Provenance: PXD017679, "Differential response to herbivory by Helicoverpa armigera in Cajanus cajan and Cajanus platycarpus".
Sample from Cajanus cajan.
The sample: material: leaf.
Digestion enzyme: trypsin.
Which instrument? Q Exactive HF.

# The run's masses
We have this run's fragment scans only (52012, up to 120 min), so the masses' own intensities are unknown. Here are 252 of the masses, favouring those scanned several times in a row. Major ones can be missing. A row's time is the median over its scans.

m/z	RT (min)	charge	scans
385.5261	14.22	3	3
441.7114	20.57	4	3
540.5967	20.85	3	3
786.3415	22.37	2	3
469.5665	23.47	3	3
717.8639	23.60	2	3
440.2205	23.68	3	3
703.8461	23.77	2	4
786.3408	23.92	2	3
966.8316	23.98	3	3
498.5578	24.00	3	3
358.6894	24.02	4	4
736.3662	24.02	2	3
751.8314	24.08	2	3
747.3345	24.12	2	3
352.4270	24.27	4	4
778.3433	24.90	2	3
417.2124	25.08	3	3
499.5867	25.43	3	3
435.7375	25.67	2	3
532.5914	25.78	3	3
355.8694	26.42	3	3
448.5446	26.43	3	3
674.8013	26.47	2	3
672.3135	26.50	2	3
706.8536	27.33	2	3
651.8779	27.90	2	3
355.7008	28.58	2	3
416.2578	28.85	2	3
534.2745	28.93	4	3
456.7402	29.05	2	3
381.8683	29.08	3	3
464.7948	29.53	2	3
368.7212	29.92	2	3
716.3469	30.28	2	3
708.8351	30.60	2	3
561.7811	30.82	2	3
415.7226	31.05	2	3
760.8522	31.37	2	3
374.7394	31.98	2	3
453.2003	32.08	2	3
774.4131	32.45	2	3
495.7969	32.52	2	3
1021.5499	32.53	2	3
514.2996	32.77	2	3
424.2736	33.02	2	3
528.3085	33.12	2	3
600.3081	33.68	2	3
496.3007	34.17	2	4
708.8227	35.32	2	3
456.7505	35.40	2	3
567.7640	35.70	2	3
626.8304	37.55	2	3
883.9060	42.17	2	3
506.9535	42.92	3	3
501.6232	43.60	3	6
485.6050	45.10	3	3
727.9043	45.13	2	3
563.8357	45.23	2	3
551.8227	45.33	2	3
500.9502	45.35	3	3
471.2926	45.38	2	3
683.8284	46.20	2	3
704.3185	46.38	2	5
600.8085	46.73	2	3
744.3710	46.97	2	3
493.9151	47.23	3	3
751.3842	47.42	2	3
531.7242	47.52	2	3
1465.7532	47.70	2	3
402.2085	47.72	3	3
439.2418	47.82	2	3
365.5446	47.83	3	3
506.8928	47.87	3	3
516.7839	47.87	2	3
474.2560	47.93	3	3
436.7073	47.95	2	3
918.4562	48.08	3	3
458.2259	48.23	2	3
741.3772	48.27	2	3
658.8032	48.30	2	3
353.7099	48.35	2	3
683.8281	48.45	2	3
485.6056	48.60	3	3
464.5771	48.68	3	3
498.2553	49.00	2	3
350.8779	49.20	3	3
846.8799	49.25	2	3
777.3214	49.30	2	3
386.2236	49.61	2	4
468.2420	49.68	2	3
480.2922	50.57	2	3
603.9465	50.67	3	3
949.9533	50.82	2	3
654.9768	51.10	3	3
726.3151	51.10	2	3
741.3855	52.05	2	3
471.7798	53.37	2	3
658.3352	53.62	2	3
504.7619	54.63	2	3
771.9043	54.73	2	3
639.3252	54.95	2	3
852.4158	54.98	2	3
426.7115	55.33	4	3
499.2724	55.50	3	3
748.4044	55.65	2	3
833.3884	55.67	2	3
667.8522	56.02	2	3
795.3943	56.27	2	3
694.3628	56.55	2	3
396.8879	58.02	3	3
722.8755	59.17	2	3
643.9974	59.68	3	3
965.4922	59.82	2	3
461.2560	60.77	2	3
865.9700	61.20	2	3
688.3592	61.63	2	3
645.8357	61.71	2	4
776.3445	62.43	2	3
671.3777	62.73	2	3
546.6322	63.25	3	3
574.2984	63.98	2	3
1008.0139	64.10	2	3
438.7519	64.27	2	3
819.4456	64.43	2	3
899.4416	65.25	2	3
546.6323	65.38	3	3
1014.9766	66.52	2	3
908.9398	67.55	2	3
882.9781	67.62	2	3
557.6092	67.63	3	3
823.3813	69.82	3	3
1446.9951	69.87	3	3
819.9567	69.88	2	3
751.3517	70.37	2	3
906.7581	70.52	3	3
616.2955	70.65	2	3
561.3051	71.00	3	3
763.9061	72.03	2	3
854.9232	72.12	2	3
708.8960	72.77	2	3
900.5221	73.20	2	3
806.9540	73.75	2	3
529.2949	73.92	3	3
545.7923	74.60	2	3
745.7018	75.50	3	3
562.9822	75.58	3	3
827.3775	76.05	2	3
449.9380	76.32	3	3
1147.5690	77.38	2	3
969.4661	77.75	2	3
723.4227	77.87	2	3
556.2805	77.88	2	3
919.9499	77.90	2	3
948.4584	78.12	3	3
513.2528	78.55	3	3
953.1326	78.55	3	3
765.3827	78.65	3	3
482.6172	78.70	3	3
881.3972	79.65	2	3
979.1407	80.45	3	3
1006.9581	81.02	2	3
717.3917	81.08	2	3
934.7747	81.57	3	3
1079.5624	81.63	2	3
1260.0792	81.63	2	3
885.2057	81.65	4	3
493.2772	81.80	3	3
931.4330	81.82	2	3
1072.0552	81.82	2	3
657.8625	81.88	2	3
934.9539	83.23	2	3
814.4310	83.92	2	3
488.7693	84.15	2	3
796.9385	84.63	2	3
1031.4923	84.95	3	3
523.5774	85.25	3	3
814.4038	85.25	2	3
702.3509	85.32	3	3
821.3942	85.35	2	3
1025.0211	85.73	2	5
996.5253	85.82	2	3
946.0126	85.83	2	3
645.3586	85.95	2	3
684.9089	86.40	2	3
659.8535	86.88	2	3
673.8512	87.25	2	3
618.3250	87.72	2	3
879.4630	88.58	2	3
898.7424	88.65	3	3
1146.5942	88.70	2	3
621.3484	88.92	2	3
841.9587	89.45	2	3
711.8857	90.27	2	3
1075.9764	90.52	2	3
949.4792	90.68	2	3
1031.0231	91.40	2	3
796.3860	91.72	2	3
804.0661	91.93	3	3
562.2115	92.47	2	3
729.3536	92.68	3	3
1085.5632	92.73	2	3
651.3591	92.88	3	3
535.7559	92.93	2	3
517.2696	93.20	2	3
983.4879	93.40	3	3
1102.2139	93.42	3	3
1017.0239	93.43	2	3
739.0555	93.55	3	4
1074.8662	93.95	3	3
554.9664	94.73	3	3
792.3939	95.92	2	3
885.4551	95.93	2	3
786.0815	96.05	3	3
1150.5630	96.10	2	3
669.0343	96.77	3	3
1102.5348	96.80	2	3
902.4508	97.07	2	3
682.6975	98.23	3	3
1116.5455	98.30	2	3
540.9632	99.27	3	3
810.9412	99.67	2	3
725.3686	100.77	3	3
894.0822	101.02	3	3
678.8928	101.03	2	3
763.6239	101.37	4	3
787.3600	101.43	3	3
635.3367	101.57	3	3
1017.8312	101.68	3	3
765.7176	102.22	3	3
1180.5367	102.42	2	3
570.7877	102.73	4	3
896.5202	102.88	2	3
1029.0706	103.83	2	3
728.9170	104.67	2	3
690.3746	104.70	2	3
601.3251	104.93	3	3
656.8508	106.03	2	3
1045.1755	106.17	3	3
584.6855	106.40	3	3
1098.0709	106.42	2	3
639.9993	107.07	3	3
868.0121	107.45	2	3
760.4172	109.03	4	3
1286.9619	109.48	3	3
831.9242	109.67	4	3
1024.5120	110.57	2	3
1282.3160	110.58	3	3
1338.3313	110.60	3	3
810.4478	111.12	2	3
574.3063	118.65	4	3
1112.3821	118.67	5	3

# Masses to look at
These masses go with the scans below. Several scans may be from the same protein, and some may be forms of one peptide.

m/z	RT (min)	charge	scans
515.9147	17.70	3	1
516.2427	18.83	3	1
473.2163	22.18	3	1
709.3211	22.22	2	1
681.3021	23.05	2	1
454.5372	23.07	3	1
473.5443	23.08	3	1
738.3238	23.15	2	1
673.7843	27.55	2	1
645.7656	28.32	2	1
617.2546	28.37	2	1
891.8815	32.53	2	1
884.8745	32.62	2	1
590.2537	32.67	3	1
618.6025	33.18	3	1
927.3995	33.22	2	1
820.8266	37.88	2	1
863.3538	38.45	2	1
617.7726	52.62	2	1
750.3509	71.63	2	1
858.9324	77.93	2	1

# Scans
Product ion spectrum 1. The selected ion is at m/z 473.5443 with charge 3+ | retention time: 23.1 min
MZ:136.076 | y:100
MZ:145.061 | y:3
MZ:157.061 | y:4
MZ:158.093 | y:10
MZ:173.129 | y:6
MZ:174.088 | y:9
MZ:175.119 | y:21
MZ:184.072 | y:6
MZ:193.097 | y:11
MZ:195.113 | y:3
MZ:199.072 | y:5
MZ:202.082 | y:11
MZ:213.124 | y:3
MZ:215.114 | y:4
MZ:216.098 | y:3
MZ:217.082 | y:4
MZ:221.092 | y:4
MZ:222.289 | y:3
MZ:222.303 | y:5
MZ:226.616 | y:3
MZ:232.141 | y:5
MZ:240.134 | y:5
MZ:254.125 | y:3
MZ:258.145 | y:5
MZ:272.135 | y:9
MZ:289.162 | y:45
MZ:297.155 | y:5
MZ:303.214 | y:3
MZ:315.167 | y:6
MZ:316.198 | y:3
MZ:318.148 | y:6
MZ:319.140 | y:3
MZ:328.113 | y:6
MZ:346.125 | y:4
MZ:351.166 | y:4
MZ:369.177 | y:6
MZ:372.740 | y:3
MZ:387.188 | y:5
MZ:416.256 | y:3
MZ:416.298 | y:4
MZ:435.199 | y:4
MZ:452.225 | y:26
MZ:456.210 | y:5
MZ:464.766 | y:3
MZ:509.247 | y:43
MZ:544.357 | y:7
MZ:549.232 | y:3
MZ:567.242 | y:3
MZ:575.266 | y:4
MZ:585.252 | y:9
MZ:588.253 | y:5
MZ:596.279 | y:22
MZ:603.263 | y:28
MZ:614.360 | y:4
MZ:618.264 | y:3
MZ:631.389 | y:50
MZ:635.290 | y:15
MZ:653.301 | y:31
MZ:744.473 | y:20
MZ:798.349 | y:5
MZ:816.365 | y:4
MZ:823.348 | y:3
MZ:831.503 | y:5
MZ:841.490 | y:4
Matched peaks: immonium Y (136.076) | GS internal (145.061) | y_1-NH3 (158.093) | y_1 (175.119) | GSG-H2O internal (184.072) | YG-CO internal (193.097) | ES-H2O internal (199.072) | GSG internal (202.082) | y_2-NH3 (215.114) | ES internal (217.082) | YG internal (221.092) | y_4(2+) (226.616) | y_2 (232.141) | b_2-H2O (240.134) | b_2 (258.145) | y_3-NH3 (272.135) | y_3 (289.162) | y_7-H2O(2+) (318.148) | EES-H2O internal (328.113) | EES internal (346.125) | b_3-H2O (369.177) | b_3 (387.188) | y_4-NH3 (435.199) | y_4 (452.225) | b_4-H2O (456.210) | y_5 (509.247) | a_5 (575.266) | b_5-H2O (585.252) | y_6 (596.279) | b_5 (603.263) | y_7-H2O (635.290) | y_7 (653.301) | y_8-H2O (798.349) | y_8 (816.365) | b_7 (823.348)
Best match: KEESEYGSGYGGR 99%

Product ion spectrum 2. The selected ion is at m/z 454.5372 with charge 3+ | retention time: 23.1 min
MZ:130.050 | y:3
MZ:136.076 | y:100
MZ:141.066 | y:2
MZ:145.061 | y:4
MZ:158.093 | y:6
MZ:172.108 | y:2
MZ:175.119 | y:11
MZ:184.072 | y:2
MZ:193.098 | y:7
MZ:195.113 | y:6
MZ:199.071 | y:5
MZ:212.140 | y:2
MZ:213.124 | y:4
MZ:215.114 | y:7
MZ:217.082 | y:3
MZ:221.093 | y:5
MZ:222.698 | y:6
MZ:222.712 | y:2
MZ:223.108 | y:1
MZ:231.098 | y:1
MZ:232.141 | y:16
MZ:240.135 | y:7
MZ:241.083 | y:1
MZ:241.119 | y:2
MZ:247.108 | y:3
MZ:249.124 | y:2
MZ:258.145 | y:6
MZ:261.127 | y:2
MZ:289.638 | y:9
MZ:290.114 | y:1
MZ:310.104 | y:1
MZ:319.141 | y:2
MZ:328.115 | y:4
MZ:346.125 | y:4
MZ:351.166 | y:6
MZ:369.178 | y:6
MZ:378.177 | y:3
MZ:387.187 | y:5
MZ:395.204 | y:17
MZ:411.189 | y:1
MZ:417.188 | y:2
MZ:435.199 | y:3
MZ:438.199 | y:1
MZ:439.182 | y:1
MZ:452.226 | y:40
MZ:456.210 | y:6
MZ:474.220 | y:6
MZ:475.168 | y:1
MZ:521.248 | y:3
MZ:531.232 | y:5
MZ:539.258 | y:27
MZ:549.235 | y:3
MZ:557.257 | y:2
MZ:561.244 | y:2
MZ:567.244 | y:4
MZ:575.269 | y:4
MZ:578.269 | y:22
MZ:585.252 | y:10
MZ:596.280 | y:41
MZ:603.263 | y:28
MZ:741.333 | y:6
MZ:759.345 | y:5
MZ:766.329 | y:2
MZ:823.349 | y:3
Matched peaks: immonium Y (136.076) | GS internal (145.061) | y_1-NH3 (158.093) | y_1 (175.119) | YG-CO internal (193.098) | ES-H2O internal (199.071) | y_2-NH3 (215.114) | ES internal (217.082) | YG internal (221.093) | y_2 (232.141) | b_2-H2O (240.135) | b_2-NH3 (241.119) | b_2 (258.145) | y_5-H2O(2+) (261.127) | y_6-H2O(2+) (289.638) | EES-H2O internal (328.115) | EES internal (346.125) | b_3-H2O (369.178) | y_3-NH3 (378.177) | b_3 (387.187) | y_3 (395.204) | y_4-NH3 (435.199) | y_4 (452.226) | b_4-H2O (456.210) | b_4 (474.220) | EESE internal (475.168) | y_5-H2O (521.248) | y_5 (539.258) | a_5 (575.269) | y_6-H2O (578.269) | b_5-H2O (585.252) | y_6 (596.280) | b_5 (603.263) | y_7-H2O (741.333) | y_7 (759.345) | b_6 (766.329) | b_7 (823.349)
Best match: KEESEYGSGYGR 99%

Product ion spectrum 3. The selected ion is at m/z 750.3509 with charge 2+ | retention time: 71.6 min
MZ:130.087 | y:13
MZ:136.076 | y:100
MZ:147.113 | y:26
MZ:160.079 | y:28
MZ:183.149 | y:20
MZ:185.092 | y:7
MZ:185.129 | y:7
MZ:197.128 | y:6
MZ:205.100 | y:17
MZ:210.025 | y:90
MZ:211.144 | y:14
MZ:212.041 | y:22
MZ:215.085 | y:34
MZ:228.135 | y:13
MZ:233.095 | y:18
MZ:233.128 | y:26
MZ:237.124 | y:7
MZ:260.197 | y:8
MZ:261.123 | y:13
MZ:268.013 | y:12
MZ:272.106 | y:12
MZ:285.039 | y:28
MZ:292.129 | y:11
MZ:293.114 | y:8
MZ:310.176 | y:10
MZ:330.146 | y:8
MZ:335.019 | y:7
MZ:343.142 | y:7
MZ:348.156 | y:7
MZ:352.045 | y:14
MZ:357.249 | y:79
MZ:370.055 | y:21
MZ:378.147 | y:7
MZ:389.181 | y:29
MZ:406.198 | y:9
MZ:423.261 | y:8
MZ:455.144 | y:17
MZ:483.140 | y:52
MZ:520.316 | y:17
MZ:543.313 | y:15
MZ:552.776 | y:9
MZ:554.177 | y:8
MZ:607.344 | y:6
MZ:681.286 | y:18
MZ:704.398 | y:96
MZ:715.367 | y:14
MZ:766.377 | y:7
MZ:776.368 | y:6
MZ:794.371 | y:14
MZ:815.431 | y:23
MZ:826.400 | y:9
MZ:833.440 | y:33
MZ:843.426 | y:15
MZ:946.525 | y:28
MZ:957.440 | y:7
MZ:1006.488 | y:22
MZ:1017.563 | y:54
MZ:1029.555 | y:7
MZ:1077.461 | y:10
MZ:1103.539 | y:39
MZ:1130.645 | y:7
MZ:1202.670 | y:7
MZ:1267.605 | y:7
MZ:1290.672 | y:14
Matched peaks: no assignments
Best match: unknown

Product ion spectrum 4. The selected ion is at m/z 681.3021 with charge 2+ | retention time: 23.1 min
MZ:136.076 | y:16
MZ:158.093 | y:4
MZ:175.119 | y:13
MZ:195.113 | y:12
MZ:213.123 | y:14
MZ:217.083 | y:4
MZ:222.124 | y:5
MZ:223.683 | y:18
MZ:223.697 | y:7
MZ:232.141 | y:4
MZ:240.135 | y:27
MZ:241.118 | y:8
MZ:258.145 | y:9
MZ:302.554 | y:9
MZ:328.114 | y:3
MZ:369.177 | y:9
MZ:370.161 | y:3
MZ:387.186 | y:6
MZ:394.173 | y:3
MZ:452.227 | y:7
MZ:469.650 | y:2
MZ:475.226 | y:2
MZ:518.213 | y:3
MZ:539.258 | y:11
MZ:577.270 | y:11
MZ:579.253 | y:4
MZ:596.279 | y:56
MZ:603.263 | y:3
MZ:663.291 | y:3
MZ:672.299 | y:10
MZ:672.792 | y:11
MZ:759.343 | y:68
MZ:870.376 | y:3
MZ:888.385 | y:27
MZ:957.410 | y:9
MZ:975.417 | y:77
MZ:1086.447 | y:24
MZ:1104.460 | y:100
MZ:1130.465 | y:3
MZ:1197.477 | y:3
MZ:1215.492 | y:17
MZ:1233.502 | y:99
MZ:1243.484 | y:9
Same neutral mass as scan 2, at another charge and at about the same time. The peaks in common include that scan's b_3, b_5, y_1, y_2, y_4, y_5, y_6 and y_7.
Matched peaks: immonium Y (136.076) | y_1-NH3 (158.093) | y_1 (175.119) | ES internal (217.083) | y_2 (232.141) | b_2-H2O (240.135) | b_2-NH3 (241.118) | b_2 (258.145) | b_3-H2O (369.177) | b_3-NH3 (370.161) | b_3 (387.186) | y_4 (452.227) | y_5 (539.258) | y_6-NH3 (579.253) | y_6 (596.279) | b_5 (603.263) | p-H2O(2+) (672.299) | p-NH3(2+) (672.792) | y_7 (759.343) | y_8-H2O (870.376) | y_8 (888.385) | y_9-H2O (957.410) | y_9 (975.417) | y_10-H2O (1086.447) | y_10 (1104.460) | b_10 (1130.465) | y_11-H2O (1215.492) | y_11 (1233.502)
Best match: KEESEYGSGYGR 99%

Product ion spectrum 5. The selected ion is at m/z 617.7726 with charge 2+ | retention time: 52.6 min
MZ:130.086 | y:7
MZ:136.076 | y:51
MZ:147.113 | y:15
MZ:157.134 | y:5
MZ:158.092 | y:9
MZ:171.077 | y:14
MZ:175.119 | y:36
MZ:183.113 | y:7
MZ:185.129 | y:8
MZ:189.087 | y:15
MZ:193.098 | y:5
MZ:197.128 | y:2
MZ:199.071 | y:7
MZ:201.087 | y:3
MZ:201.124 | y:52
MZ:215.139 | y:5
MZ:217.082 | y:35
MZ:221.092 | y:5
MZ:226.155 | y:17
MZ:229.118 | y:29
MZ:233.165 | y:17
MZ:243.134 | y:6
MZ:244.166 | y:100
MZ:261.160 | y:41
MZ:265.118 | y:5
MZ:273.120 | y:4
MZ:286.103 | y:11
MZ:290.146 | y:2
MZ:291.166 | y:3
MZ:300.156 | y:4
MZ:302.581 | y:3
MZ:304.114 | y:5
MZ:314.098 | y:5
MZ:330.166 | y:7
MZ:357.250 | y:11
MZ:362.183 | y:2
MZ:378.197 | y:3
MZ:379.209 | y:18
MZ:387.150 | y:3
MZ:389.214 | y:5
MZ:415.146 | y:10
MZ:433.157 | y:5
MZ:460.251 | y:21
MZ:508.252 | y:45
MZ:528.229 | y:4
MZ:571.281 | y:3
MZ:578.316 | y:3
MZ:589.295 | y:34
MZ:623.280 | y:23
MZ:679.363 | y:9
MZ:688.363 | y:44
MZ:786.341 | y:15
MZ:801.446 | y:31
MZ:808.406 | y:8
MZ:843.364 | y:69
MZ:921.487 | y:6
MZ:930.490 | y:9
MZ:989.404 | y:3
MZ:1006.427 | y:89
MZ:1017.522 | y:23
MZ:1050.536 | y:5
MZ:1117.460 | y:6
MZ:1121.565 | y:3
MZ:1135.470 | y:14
Matched peaks: immonium Y (136.076) | y_1-NH3 (158.092) | y_1 (175.119) | YG-CO internal (193.098) | a_2 (201.124) | YG internal (221.092) | b_2 (229.118) | y_3-NH3 (362.183) | y_3 (379.209) | y_4 (508.252) | y_5 (623.280) | y_6 (786.341) | y_7 (843.364) | y_8-NH3 (989.404) | y_8 (1006.427) | y_9-H2O (1117.460) | y_9 (1135.470)
Best match: VEYGYDEGFR 99%
Probably co-isolated: TDSELVEAVDR (2+, m/z 617.30): b_2 (217.082) | y_2 (290.146) | b_3 (304.114) | y_3 (389.214) | b_4 (433.157) | y_4 (460.251) | y_5 (589.295) | y_6 (688.363) | y_7 (801.446) | y_8 (930.490) | y_9 (1017.522)

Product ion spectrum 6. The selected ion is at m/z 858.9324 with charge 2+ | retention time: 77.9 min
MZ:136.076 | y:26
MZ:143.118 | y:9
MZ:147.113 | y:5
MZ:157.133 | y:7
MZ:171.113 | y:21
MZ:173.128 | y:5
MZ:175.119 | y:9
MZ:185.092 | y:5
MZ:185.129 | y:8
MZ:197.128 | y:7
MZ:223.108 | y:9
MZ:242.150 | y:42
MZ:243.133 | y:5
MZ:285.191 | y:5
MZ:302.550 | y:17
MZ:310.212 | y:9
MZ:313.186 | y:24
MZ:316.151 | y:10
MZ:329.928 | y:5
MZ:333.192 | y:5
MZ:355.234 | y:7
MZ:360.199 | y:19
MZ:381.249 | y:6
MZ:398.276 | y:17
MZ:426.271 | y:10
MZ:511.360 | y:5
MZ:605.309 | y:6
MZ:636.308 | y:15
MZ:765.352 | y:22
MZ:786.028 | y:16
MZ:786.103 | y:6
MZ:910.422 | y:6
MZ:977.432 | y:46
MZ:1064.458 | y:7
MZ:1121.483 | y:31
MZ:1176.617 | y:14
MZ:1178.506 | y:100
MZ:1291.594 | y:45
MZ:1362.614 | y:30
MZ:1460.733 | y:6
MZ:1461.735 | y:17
Matched peaks: no assignments
Best match: no confident match

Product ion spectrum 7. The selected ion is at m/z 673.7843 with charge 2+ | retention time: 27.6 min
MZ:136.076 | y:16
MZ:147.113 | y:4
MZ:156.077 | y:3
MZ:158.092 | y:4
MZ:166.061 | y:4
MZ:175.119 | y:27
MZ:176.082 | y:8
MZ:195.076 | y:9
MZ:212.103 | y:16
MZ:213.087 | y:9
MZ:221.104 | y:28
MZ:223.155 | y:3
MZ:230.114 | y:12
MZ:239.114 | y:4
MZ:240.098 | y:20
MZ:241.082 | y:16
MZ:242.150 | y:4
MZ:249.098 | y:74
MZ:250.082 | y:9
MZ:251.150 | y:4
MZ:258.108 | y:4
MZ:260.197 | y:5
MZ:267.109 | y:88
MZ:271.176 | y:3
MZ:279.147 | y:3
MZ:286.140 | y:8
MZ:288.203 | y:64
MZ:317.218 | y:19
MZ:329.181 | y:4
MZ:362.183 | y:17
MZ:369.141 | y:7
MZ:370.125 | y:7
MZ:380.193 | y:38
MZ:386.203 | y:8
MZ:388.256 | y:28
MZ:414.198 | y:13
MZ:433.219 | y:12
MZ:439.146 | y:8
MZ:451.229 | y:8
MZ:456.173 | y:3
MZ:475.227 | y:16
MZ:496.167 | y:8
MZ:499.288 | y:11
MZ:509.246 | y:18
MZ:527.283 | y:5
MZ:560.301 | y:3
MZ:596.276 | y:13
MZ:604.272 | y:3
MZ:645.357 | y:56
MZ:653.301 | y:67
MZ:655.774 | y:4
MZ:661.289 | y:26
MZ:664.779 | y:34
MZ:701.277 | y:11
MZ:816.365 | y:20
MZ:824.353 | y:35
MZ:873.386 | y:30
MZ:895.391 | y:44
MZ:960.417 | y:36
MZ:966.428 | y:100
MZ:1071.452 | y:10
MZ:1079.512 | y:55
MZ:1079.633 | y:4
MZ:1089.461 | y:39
Matched peaks: immonium Y (136.076) | y_1-NH3 (158.092) | y_1 (175.119) | a_2 (230.114) | b_2-H2O (240.098) | b_2-NH3 (241.082) | b_2 (258.108) | b_3-H2O (369.141) | b_3-NH3 (370.125) | b_4-H2O (456.173) | y_5 (509.246) | y_6 (596.276) | y_7 (653.301) | p-H2O(2+) (664.779) | y_8 (816.365) | y_9 (873.386) | y_10 (960.417) | y_11-H2O (1071.452) | y_11 (1089.461)
Best match: QEESGYGSGYGGR 99%

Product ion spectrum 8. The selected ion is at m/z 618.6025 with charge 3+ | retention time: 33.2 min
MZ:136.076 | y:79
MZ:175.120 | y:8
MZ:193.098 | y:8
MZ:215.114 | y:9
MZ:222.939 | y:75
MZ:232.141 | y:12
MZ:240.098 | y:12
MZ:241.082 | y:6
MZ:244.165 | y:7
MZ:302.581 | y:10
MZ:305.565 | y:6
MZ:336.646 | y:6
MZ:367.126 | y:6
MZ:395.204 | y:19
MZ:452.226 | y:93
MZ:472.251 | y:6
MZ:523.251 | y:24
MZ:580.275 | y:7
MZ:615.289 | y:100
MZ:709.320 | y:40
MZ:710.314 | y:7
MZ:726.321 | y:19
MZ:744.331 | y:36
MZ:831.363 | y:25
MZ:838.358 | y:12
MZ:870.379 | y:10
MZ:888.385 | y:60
Matched peaks: immonium Y (136.076) | y_1 (175.120) | y_2-NH3 (215.114) | y_2 (232.141) | y_3 (395.204) | y_4 (452.226) | b_5 (523.251) | b_6 (580.275) | y_5 (615.289) | b_7 (709.320) | y_6-H2O (726.321) | y_6 (744.331) | y_7 (831.363) | b_8 (838.358) | y_8-H2O (870.379) | y_8 (888.385)
Best match: KSSGYGEEQGSEYGYGR 99%

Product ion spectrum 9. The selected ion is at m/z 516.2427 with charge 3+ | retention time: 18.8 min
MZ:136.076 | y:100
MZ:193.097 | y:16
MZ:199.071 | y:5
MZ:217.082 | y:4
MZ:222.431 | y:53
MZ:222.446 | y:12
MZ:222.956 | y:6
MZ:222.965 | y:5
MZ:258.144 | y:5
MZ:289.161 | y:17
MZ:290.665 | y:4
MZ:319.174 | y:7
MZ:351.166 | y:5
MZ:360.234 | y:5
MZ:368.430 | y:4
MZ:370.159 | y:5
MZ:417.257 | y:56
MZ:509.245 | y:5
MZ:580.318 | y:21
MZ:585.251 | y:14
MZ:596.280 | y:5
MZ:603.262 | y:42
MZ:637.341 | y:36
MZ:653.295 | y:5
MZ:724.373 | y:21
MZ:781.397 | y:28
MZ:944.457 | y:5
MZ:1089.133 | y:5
Compared with scan 1, the neutral mass is about 128.10 Da heavier. Shared peaks include scan 1's b_2 and b_5. Shifted by that mass, divided by the ion's charge: scan 1's y_2 to 360.234 (y_3 here), y_3 to 417.257 (y_4 here), y_4 to 580.318 (y_5 here), y_4(2+) to 290.665 (y_5(2+) here), y_5 to 637.341 (y_6 here).
Matched peaks: immonium Y (136.076) | ES-H2O internal (199.071) | ES internal (217.082) | b_2 (258.144) | y_5(2+) (290.665) | y_6(2+) (319.174) | y_3 (360.234) | b_3-NH3 (370.159) | y_4 (417.257) | y_5 (580.318) | b_5-H2O (585.251) | b_5 (603.262) | y_6 (637.341) | y_7 (724.373) | y_8 (781.397) | y_9 (944.457)
Best match: KEESEYGSGYGGRK 99%

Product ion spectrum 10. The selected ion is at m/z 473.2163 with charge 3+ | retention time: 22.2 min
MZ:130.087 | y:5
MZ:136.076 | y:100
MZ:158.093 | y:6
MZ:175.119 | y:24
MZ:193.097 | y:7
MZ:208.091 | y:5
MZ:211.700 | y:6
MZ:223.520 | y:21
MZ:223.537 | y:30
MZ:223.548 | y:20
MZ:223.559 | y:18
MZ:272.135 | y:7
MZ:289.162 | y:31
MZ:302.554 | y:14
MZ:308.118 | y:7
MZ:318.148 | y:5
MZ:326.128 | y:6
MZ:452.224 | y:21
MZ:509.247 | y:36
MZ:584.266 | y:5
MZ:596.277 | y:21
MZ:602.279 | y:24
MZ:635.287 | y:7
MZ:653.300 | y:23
Matched peaks: immonium Y (136.076) | y_1-NH3 (158.093) | y_1 (175.119) | y_3-NH3 (272.135) | y_3 (289.162) | y_7-H2O(2+) (318.148) | y_4 (452.224) | y_5 (509.247) | b_5-H2O (584.266) | y_6 (596.277) | b_5 (602.279) | y_7-H2O (635.287) | y_7 (653.300)
Best match: KQESEYGSGYGGR 99%

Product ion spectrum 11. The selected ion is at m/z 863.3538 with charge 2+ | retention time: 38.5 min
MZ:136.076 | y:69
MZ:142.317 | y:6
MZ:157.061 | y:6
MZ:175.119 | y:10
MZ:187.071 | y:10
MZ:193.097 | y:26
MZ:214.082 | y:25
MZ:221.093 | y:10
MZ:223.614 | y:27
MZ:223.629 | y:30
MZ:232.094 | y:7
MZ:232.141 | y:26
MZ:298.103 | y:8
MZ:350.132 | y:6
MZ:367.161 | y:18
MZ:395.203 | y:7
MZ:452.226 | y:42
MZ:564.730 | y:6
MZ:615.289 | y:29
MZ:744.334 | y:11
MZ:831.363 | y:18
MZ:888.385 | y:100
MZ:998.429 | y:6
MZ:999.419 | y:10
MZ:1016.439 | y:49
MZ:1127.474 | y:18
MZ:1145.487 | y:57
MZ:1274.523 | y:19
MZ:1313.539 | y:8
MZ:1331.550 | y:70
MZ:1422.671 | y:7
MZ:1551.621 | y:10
Against scan 8, this peptide measures about 128.09 Da lighter. Recurring here: that scan's y_1, y_2, y_3, y_4, y_5, y_6, y_7 and y_8.
Matched peaks: immonium Y (136.076) | b_2-H2O (157.061) | y_1 (175.119) | GE internal (187.071) | GY-CO internal (193.097) | b_3-H2O (214.082) | GY internal (221.093) | b_3 (232.094) | y_2 (232.141) | YGE internal (350.132) | y_3 (395.203) | y_4 (452.226) | y_10-NH3(2+) (564.730) | y_5 (615.289) | y_6 (744.334) | y_7 (831.363) | y_8 (888.385) | y_9-H2O (998.429) | y_9-NH3 (999.419) | y_9 (1016.439) | y_10-H2O (1127.474) | y_10 (1145.487) | y_11 (1274.523) | y_12-H2O (1313.539) | y_12 (1331.550) | y_14 (1551.621)
Best match: SSGYGEEQGSEYGYGR 99%

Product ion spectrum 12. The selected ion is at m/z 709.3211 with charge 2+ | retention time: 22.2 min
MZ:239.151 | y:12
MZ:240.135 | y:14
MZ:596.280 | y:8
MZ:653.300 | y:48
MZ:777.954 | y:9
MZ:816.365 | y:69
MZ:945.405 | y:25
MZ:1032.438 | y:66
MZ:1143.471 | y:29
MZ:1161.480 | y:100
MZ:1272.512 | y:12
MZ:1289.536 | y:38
Matched peaks: b_2-H2O (239.151) | b_2-NH3 (240.135) | y_6 (596.280) | y_7 (653.300) | y_8 (816.365) | y_9 (945.405) | y_10 (1032.438) | y_11-H2O (1143.471) | y_11 (1161.480) | y_12-NH3 (1272.512) | y_12 (1289.536)
Best match: KQESEYGSGYGGR 99%

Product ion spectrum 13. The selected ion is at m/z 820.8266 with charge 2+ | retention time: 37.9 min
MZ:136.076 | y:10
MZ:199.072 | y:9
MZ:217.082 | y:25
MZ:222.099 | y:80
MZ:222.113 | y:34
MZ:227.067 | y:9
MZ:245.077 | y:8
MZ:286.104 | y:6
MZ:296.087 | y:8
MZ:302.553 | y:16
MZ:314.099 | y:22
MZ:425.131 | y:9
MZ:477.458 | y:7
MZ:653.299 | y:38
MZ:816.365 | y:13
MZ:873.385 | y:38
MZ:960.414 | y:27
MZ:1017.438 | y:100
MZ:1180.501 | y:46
Matched peaks: immonium Y (136.076) | a_2 (217.082) | b_2-H2O (227.067) | b_2 (245.077) | b_3-H2O (314.099) | y_7 (653.299) | y_8 (816.365) | y_9 (873.385) | y_10 (960.414) | y_11 (1017.438) | y_12 (1180.501)
Best match: EDSEYGSGYGSGYGGR 90%

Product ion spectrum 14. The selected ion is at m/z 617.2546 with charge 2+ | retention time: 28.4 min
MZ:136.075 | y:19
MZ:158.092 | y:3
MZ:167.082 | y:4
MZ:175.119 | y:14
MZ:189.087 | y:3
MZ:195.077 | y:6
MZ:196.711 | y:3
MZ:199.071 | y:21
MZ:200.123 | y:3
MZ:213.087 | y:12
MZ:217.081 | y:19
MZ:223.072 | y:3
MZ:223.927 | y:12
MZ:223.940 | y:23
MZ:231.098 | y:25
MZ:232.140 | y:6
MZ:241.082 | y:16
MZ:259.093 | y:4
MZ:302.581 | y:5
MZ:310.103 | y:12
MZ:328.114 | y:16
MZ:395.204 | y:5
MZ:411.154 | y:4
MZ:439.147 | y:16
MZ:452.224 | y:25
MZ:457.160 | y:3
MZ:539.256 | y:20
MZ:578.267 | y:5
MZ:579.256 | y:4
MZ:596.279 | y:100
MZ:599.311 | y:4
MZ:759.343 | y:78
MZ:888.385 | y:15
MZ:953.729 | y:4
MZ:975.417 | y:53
Compared with scan 4, the neutral mass is about 128.10 Da lighter. Recurring here: that scan's y_1, y_2, y_4, y_5, y_6, y_7, y_8 and y_9. Shifted by that mass: scan 4's b_3 to 259.093 (b_2 here).
Matched peaks: immonium Y (136.075) | y_1-NH3 (158.092) | y_1 (175.119) | ES-CO internal (189.087) | ES-H2O internal (199.071) | ES internal (217.081) | a_2 (231.098) | y_2 (232.140) | b_2-H2O (241.082) | b_2 (259.093) | b_3-H2O (328.114) | y_3 (395.204) | y_4 (452.224) | b_4-H2O (457.160) | y_5 (539.256) | y_6-H2O (578.267) | y_6-NH3 (579.256) | y_6 (596.279) | y_7 (759.343) | y_8 (888.385) | y_9 (975.417)
Best match: EESEYGSGYGR 99%

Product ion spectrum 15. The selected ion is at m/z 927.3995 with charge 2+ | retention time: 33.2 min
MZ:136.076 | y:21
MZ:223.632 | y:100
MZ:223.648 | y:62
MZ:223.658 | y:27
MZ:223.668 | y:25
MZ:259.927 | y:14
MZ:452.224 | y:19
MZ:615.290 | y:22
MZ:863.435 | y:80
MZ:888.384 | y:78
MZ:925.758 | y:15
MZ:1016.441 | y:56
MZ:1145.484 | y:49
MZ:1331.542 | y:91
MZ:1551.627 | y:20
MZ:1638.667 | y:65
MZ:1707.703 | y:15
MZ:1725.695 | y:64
The same neutral mass as scan 8, at another charge and at about the same time. Recurring here: scan 8's y_4, y_5 and y_8.
Matched peaks: immonium Y (136.076) | y_4 (452.224) | y_5 (615.290) | y_8 (888.384) | y_9 (1016.441) | y_10 (1145.484) | y_12 (1331.542) | y_14 (1551.627) | y_15 (1638.667) | y_16-H2O (1707.703) | y_16 (1725.695)
Best match: KSSGYGEEQGSEYGYGR 99%

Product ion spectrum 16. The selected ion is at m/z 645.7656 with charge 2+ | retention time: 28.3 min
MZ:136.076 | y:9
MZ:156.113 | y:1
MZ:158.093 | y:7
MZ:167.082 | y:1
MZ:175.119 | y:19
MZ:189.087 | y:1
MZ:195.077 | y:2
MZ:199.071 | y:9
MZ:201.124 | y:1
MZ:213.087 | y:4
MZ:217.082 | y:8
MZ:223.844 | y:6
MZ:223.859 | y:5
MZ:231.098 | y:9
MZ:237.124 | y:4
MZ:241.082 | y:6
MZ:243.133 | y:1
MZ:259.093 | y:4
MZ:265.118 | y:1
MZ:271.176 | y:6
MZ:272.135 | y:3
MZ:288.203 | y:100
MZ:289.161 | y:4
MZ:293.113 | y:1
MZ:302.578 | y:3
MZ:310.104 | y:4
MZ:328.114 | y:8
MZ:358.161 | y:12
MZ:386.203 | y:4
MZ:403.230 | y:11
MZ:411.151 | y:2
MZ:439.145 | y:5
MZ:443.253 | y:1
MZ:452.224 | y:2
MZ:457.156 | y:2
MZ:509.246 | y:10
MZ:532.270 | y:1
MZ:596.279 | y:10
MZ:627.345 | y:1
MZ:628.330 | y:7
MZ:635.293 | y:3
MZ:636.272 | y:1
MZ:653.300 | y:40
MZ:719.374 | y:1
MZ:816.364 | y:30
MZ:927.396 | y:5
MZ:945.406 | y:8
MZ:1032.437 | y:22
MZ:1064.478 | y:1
Against scan 1, the neutral mass is about 128.09 Da lighter. The peaks in common include that scan's y_1, y_3, y_4, y_5, y_6, y_7 and y_8. Moved by the same mass: that scan's b_3 to 259.093 (b_2 here).
Matched peaks: immonium Y (136.076) | y_1-NH3 (158.093) | y_1 (175.119) | ES-CO internal (189.087) | ES-H2O internal (199.071) | ES internal (217.082) | a_2 (231.098) | b_2-H2O (241.082) | b_2 (259.093) | EY-CO internal (265.118) | y_3-NH3 (272.135) | y_3 (289.161) | EY internal (293.113) | b_3-H2O (328.114) | y_4 (452.224) | b_4-H2O (457.156) | y_5 (509.246) | y_6 (596.279) | y_7-H2O (635.293) | y_7-NH3 (636.272) | y_7 (653.300) | y_8 (816.364) | y_9-H2O (927.396) | y_9 (945.406) | y_10 (1032.437)
Best match: EESEYGSGYGGR 99%

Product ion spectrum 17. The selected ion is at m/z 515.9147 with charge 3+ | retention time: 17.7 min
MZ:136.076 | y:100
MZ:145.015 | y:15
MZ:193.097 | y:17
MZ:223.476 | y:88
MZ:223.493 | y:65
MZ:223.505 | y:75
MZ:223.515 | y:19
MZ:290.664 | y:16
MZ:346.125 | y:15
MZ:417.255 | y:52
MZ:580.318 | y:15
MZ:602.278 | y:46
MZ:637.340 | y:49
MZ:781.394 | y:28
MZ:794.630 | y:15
Compared with scan 10, the neutral mass is about 128.10 Da heavier. The peaks in common include that scan's b_5. Shifted by that mass: that scan's y_3 to 417.255 (y_4 here), y_4 to 580.318 (y_5 here), y_5 to 637.340 (y_6 here), y_7 to 781.394 (y_8 here).
Matched peaks: immonium Y (136.076) | y_5(2+) (290.664) | ESE internal (346.125) | y_4 (417.255) | y_5 (580.318) | b_5 (602.278) | y_6 (637.340) | y_8 (781.394)
Best match: KQESEYGSGYGGRK 90%

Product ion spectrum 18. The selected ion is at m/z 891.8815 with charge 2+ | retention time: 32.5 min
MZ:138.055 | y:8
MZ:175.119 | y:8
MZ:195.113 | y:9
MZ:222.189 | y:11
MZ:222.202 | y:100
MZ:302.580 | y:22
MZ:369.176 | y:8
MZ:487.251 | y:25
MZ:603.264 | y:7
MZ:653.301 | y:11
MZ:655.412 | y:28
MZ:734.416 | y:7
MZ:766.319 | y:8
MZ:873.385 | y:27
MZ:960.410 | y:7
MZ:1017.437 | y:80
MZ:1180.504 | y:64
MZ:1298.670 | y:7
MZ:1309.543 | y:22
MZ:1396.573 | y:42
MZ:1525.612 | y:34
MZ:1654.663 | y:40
Matched peaks: no assignments
Best match: unidentified

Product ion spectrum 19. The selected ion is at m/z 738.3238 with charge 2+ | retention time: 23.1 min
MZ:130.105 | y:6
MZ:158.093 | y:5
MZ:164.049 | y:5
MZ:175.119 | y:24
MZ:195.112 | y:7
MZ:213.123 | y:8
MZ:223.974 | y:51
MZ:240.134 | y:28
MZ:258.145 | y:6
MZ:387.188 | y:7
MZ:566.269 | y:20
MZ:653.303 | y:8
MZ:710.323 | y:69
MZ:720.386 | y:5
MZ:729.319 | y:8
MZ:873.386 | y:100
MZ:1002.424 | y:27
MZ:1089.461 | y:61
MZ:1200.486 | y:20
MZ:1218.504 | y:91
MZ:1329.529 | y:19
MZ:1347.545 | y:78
Matched peaks: no assignments
Best match: unidentified

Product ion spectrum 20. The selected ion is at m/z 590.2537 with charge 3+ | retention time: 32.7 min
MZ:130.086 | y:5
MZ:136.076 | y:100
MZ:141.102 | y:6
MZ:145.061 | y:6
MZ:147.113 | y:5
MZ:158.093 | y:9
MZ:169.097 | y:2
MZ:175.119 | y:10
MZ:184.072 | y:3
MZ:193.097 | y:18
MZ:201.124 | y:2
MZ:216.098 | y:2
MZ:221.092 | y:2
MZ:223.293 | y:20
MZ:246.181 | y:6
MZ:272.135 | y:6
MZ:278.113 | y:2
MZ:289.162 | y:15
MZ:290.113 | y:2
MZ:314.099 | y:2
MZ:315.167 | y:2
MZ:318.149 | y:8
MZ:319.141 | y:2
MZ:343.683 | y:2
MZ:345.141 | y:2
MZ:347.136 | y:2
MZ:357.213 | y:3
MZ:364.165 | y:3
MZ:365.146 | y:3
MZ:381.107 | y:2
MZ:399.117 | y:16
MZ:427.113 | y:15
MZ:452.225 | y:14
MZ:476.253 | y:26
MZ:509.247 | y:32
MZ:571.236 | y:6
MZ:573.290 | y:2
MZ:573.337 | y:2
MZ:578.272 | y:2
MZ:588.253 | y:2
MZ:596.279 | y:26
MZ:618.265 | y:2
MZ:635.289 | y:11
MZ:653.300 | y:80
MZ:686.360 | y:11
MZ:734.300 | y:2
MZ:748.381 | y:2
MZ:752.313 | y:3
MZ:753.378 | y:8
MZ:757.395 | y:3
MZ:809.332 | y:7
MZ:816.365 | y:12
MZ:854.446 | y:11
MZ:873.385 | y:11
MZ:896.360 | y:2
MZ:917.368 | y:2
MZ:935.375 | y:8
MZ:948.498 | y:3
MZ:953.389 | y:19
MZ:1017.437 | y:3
Compared with scan 13, the neutral mass is about 128.10 Da heavier. The peaks in common include scan 13's y_7, y_8, y_9 and y_11.
Matched peaks: immonium Y (136.076) | GS internal (145.061) | y_1-NH3 (158.093) | y_1 (175.119) | YG-CO internal (193.097) | YG internal (221.092) | y_3-NH3 (272.135) | GYG internal (278.113) | y_3 (289.162) | y_7-H2O(2+) (318.149) | YGSG internal (365.146) | y_4 (452.225) | y_5 (509.247) | b_5-H2O (571.236) | y_6-H2O (578.272) | y_6 (596.279) | y_7-H2O (635.289) | y_7 (653.300) | b_6-H2O (734.300) | b_6 (752.313) | b_7 (809.332) | y_8 (816.365) | y_9 (873.385) | b_8 (896.360) | b_9-H2O (935.375) | b_9 (953.389) | y_11 (1017.437)
Best match: KEDSEYGSGYGSGYGGR 99%

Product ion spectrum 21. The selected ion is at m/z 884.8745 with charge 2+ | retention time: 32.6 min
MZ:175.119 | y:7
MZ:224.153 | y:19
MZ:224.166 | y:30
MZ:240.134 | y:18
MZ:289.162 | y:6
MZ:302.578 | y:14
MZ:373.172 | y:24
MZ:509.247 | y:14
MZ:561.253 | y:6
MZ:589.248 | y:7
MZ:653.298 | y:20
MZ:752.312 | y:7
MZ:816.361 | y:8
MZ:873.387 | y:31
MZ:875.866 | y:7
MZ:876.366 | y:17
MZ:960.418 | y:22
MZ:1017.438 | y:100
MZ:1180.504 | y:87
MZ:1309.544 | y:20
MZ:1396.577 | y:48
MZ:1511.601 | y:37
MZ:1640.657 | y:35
The same neutral mass as scan 20, in a different charge state and at about the same time. The peaks in common include that scan's b_6, y_1, y_3, y_5, y_7, y_8, y_9 and y_11.
Matched peaks: y_1 (175.119) | b_2-H2O (240.134) | y_3 (289.162) | b_3 (373.172) | y_5 (509.247) | a_5 (561.253) | b_5 (589.248) | y_7 (653.298) | b_6 (752.312) | y_8 (816.361) | y_9 (873.387) | p-H2O(2+) (875.866) | p-NH3(2+) (876.366) | y_10 (960.418) | y_11 (1017.438) | y_12 (1180.504) | y_13 (1309.544) | y_14 (1396.577) | y_15 (1511.601) | y_16 (1640.657)
Best match: KEDSEYGSGYGSGYGGR 99%

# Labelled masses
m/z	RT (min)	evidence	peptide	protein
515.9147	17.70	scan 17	KQESEYGSGYGGRK	Uncharacterized protein At5g39570 family (A0A151RFI4)
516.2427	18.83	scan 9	KEESEYGSGYGGRK	Uncharacterized protein At5g39570 family (A0A151RFI4)
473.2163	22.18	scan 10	KQESEYGSGYGGR	Uncharacterized protein At5g39570 family (A0A151RFI4)
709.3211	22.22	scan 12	KQESEYGSGYGGR	Uncharacterized protein At5g39570 family (A0A151RFI4)
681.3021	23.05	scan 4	KEESEYGSGYGR	Uncharacterized protein At5g39570 family (A0A151RFI4)
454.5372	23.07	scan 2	KEESEYGSGYGR	Uncharacterized protein At5g39570 family (A0A151RFI4)
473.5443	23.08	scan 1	KEESEYGSGYGGR	Uncharacterized protein At5g39570 family (A0A151RFI4)
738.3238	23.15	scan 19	unknown	-
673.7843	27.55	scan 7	QEESGYGSGYGGR	Uncharacterized protein At5g39570 family (A0A151RFI4)
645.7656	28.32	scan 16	EESEYGSGYGGR	Uncharacterized protein At5g39570 family (A0A151RFI4)
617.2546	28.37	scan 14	EESEYGSGYGR	Uncharacterized protein At5g39570 family (A0A151RFI4)
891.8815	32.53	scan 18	unknown	-
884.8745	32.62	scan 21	KEDSEYGSGYGSGYGGR	Uncharacterized protein At5g39570 family (A0A151RFI4)
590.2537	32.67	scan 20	KEDSEYGSGYGSGYGGR	Uncharacterized protein At5g39570 family (A0A151RFI4)
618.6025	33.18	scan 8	KSSGYGEEQGSEYGYGR	Uncharacterized protein At5g39570 family (A0A151RFI4)
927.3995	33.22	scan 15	KSSGYGEEQGSEYGYGR	Uncharacterized protein At5g39570 family (A0A151RFI4)
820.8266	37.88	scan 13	EDSEYGSGYGSGYGGR	Uncharacterized protein At5g39570 family (A0A151RFI4)
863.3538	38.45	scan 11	SSGYGEEQGSEYGYGR	Uncharacterized protein At5g39570 family (A0A151RFI4)
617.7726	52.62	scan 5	VEYGYDEGFR	Uncharacterized protein At5g39570 family (A0A151RFI4)
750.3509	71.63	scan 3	unknown	-
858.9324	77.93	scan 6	unknown	-

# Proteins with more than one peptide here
- Scans 1, 2, 4, 5, 7, 8, 9, 10, 11, 12, 13, 14, 15, 16, 17, 20 and 21: 13 peptides of Uncharacterized protein At5g39570 family (KK1_037321, A0A151RFI4). These scans cover residues 110-165, 200-212, 239-255 and 277-286 of its 320 residues.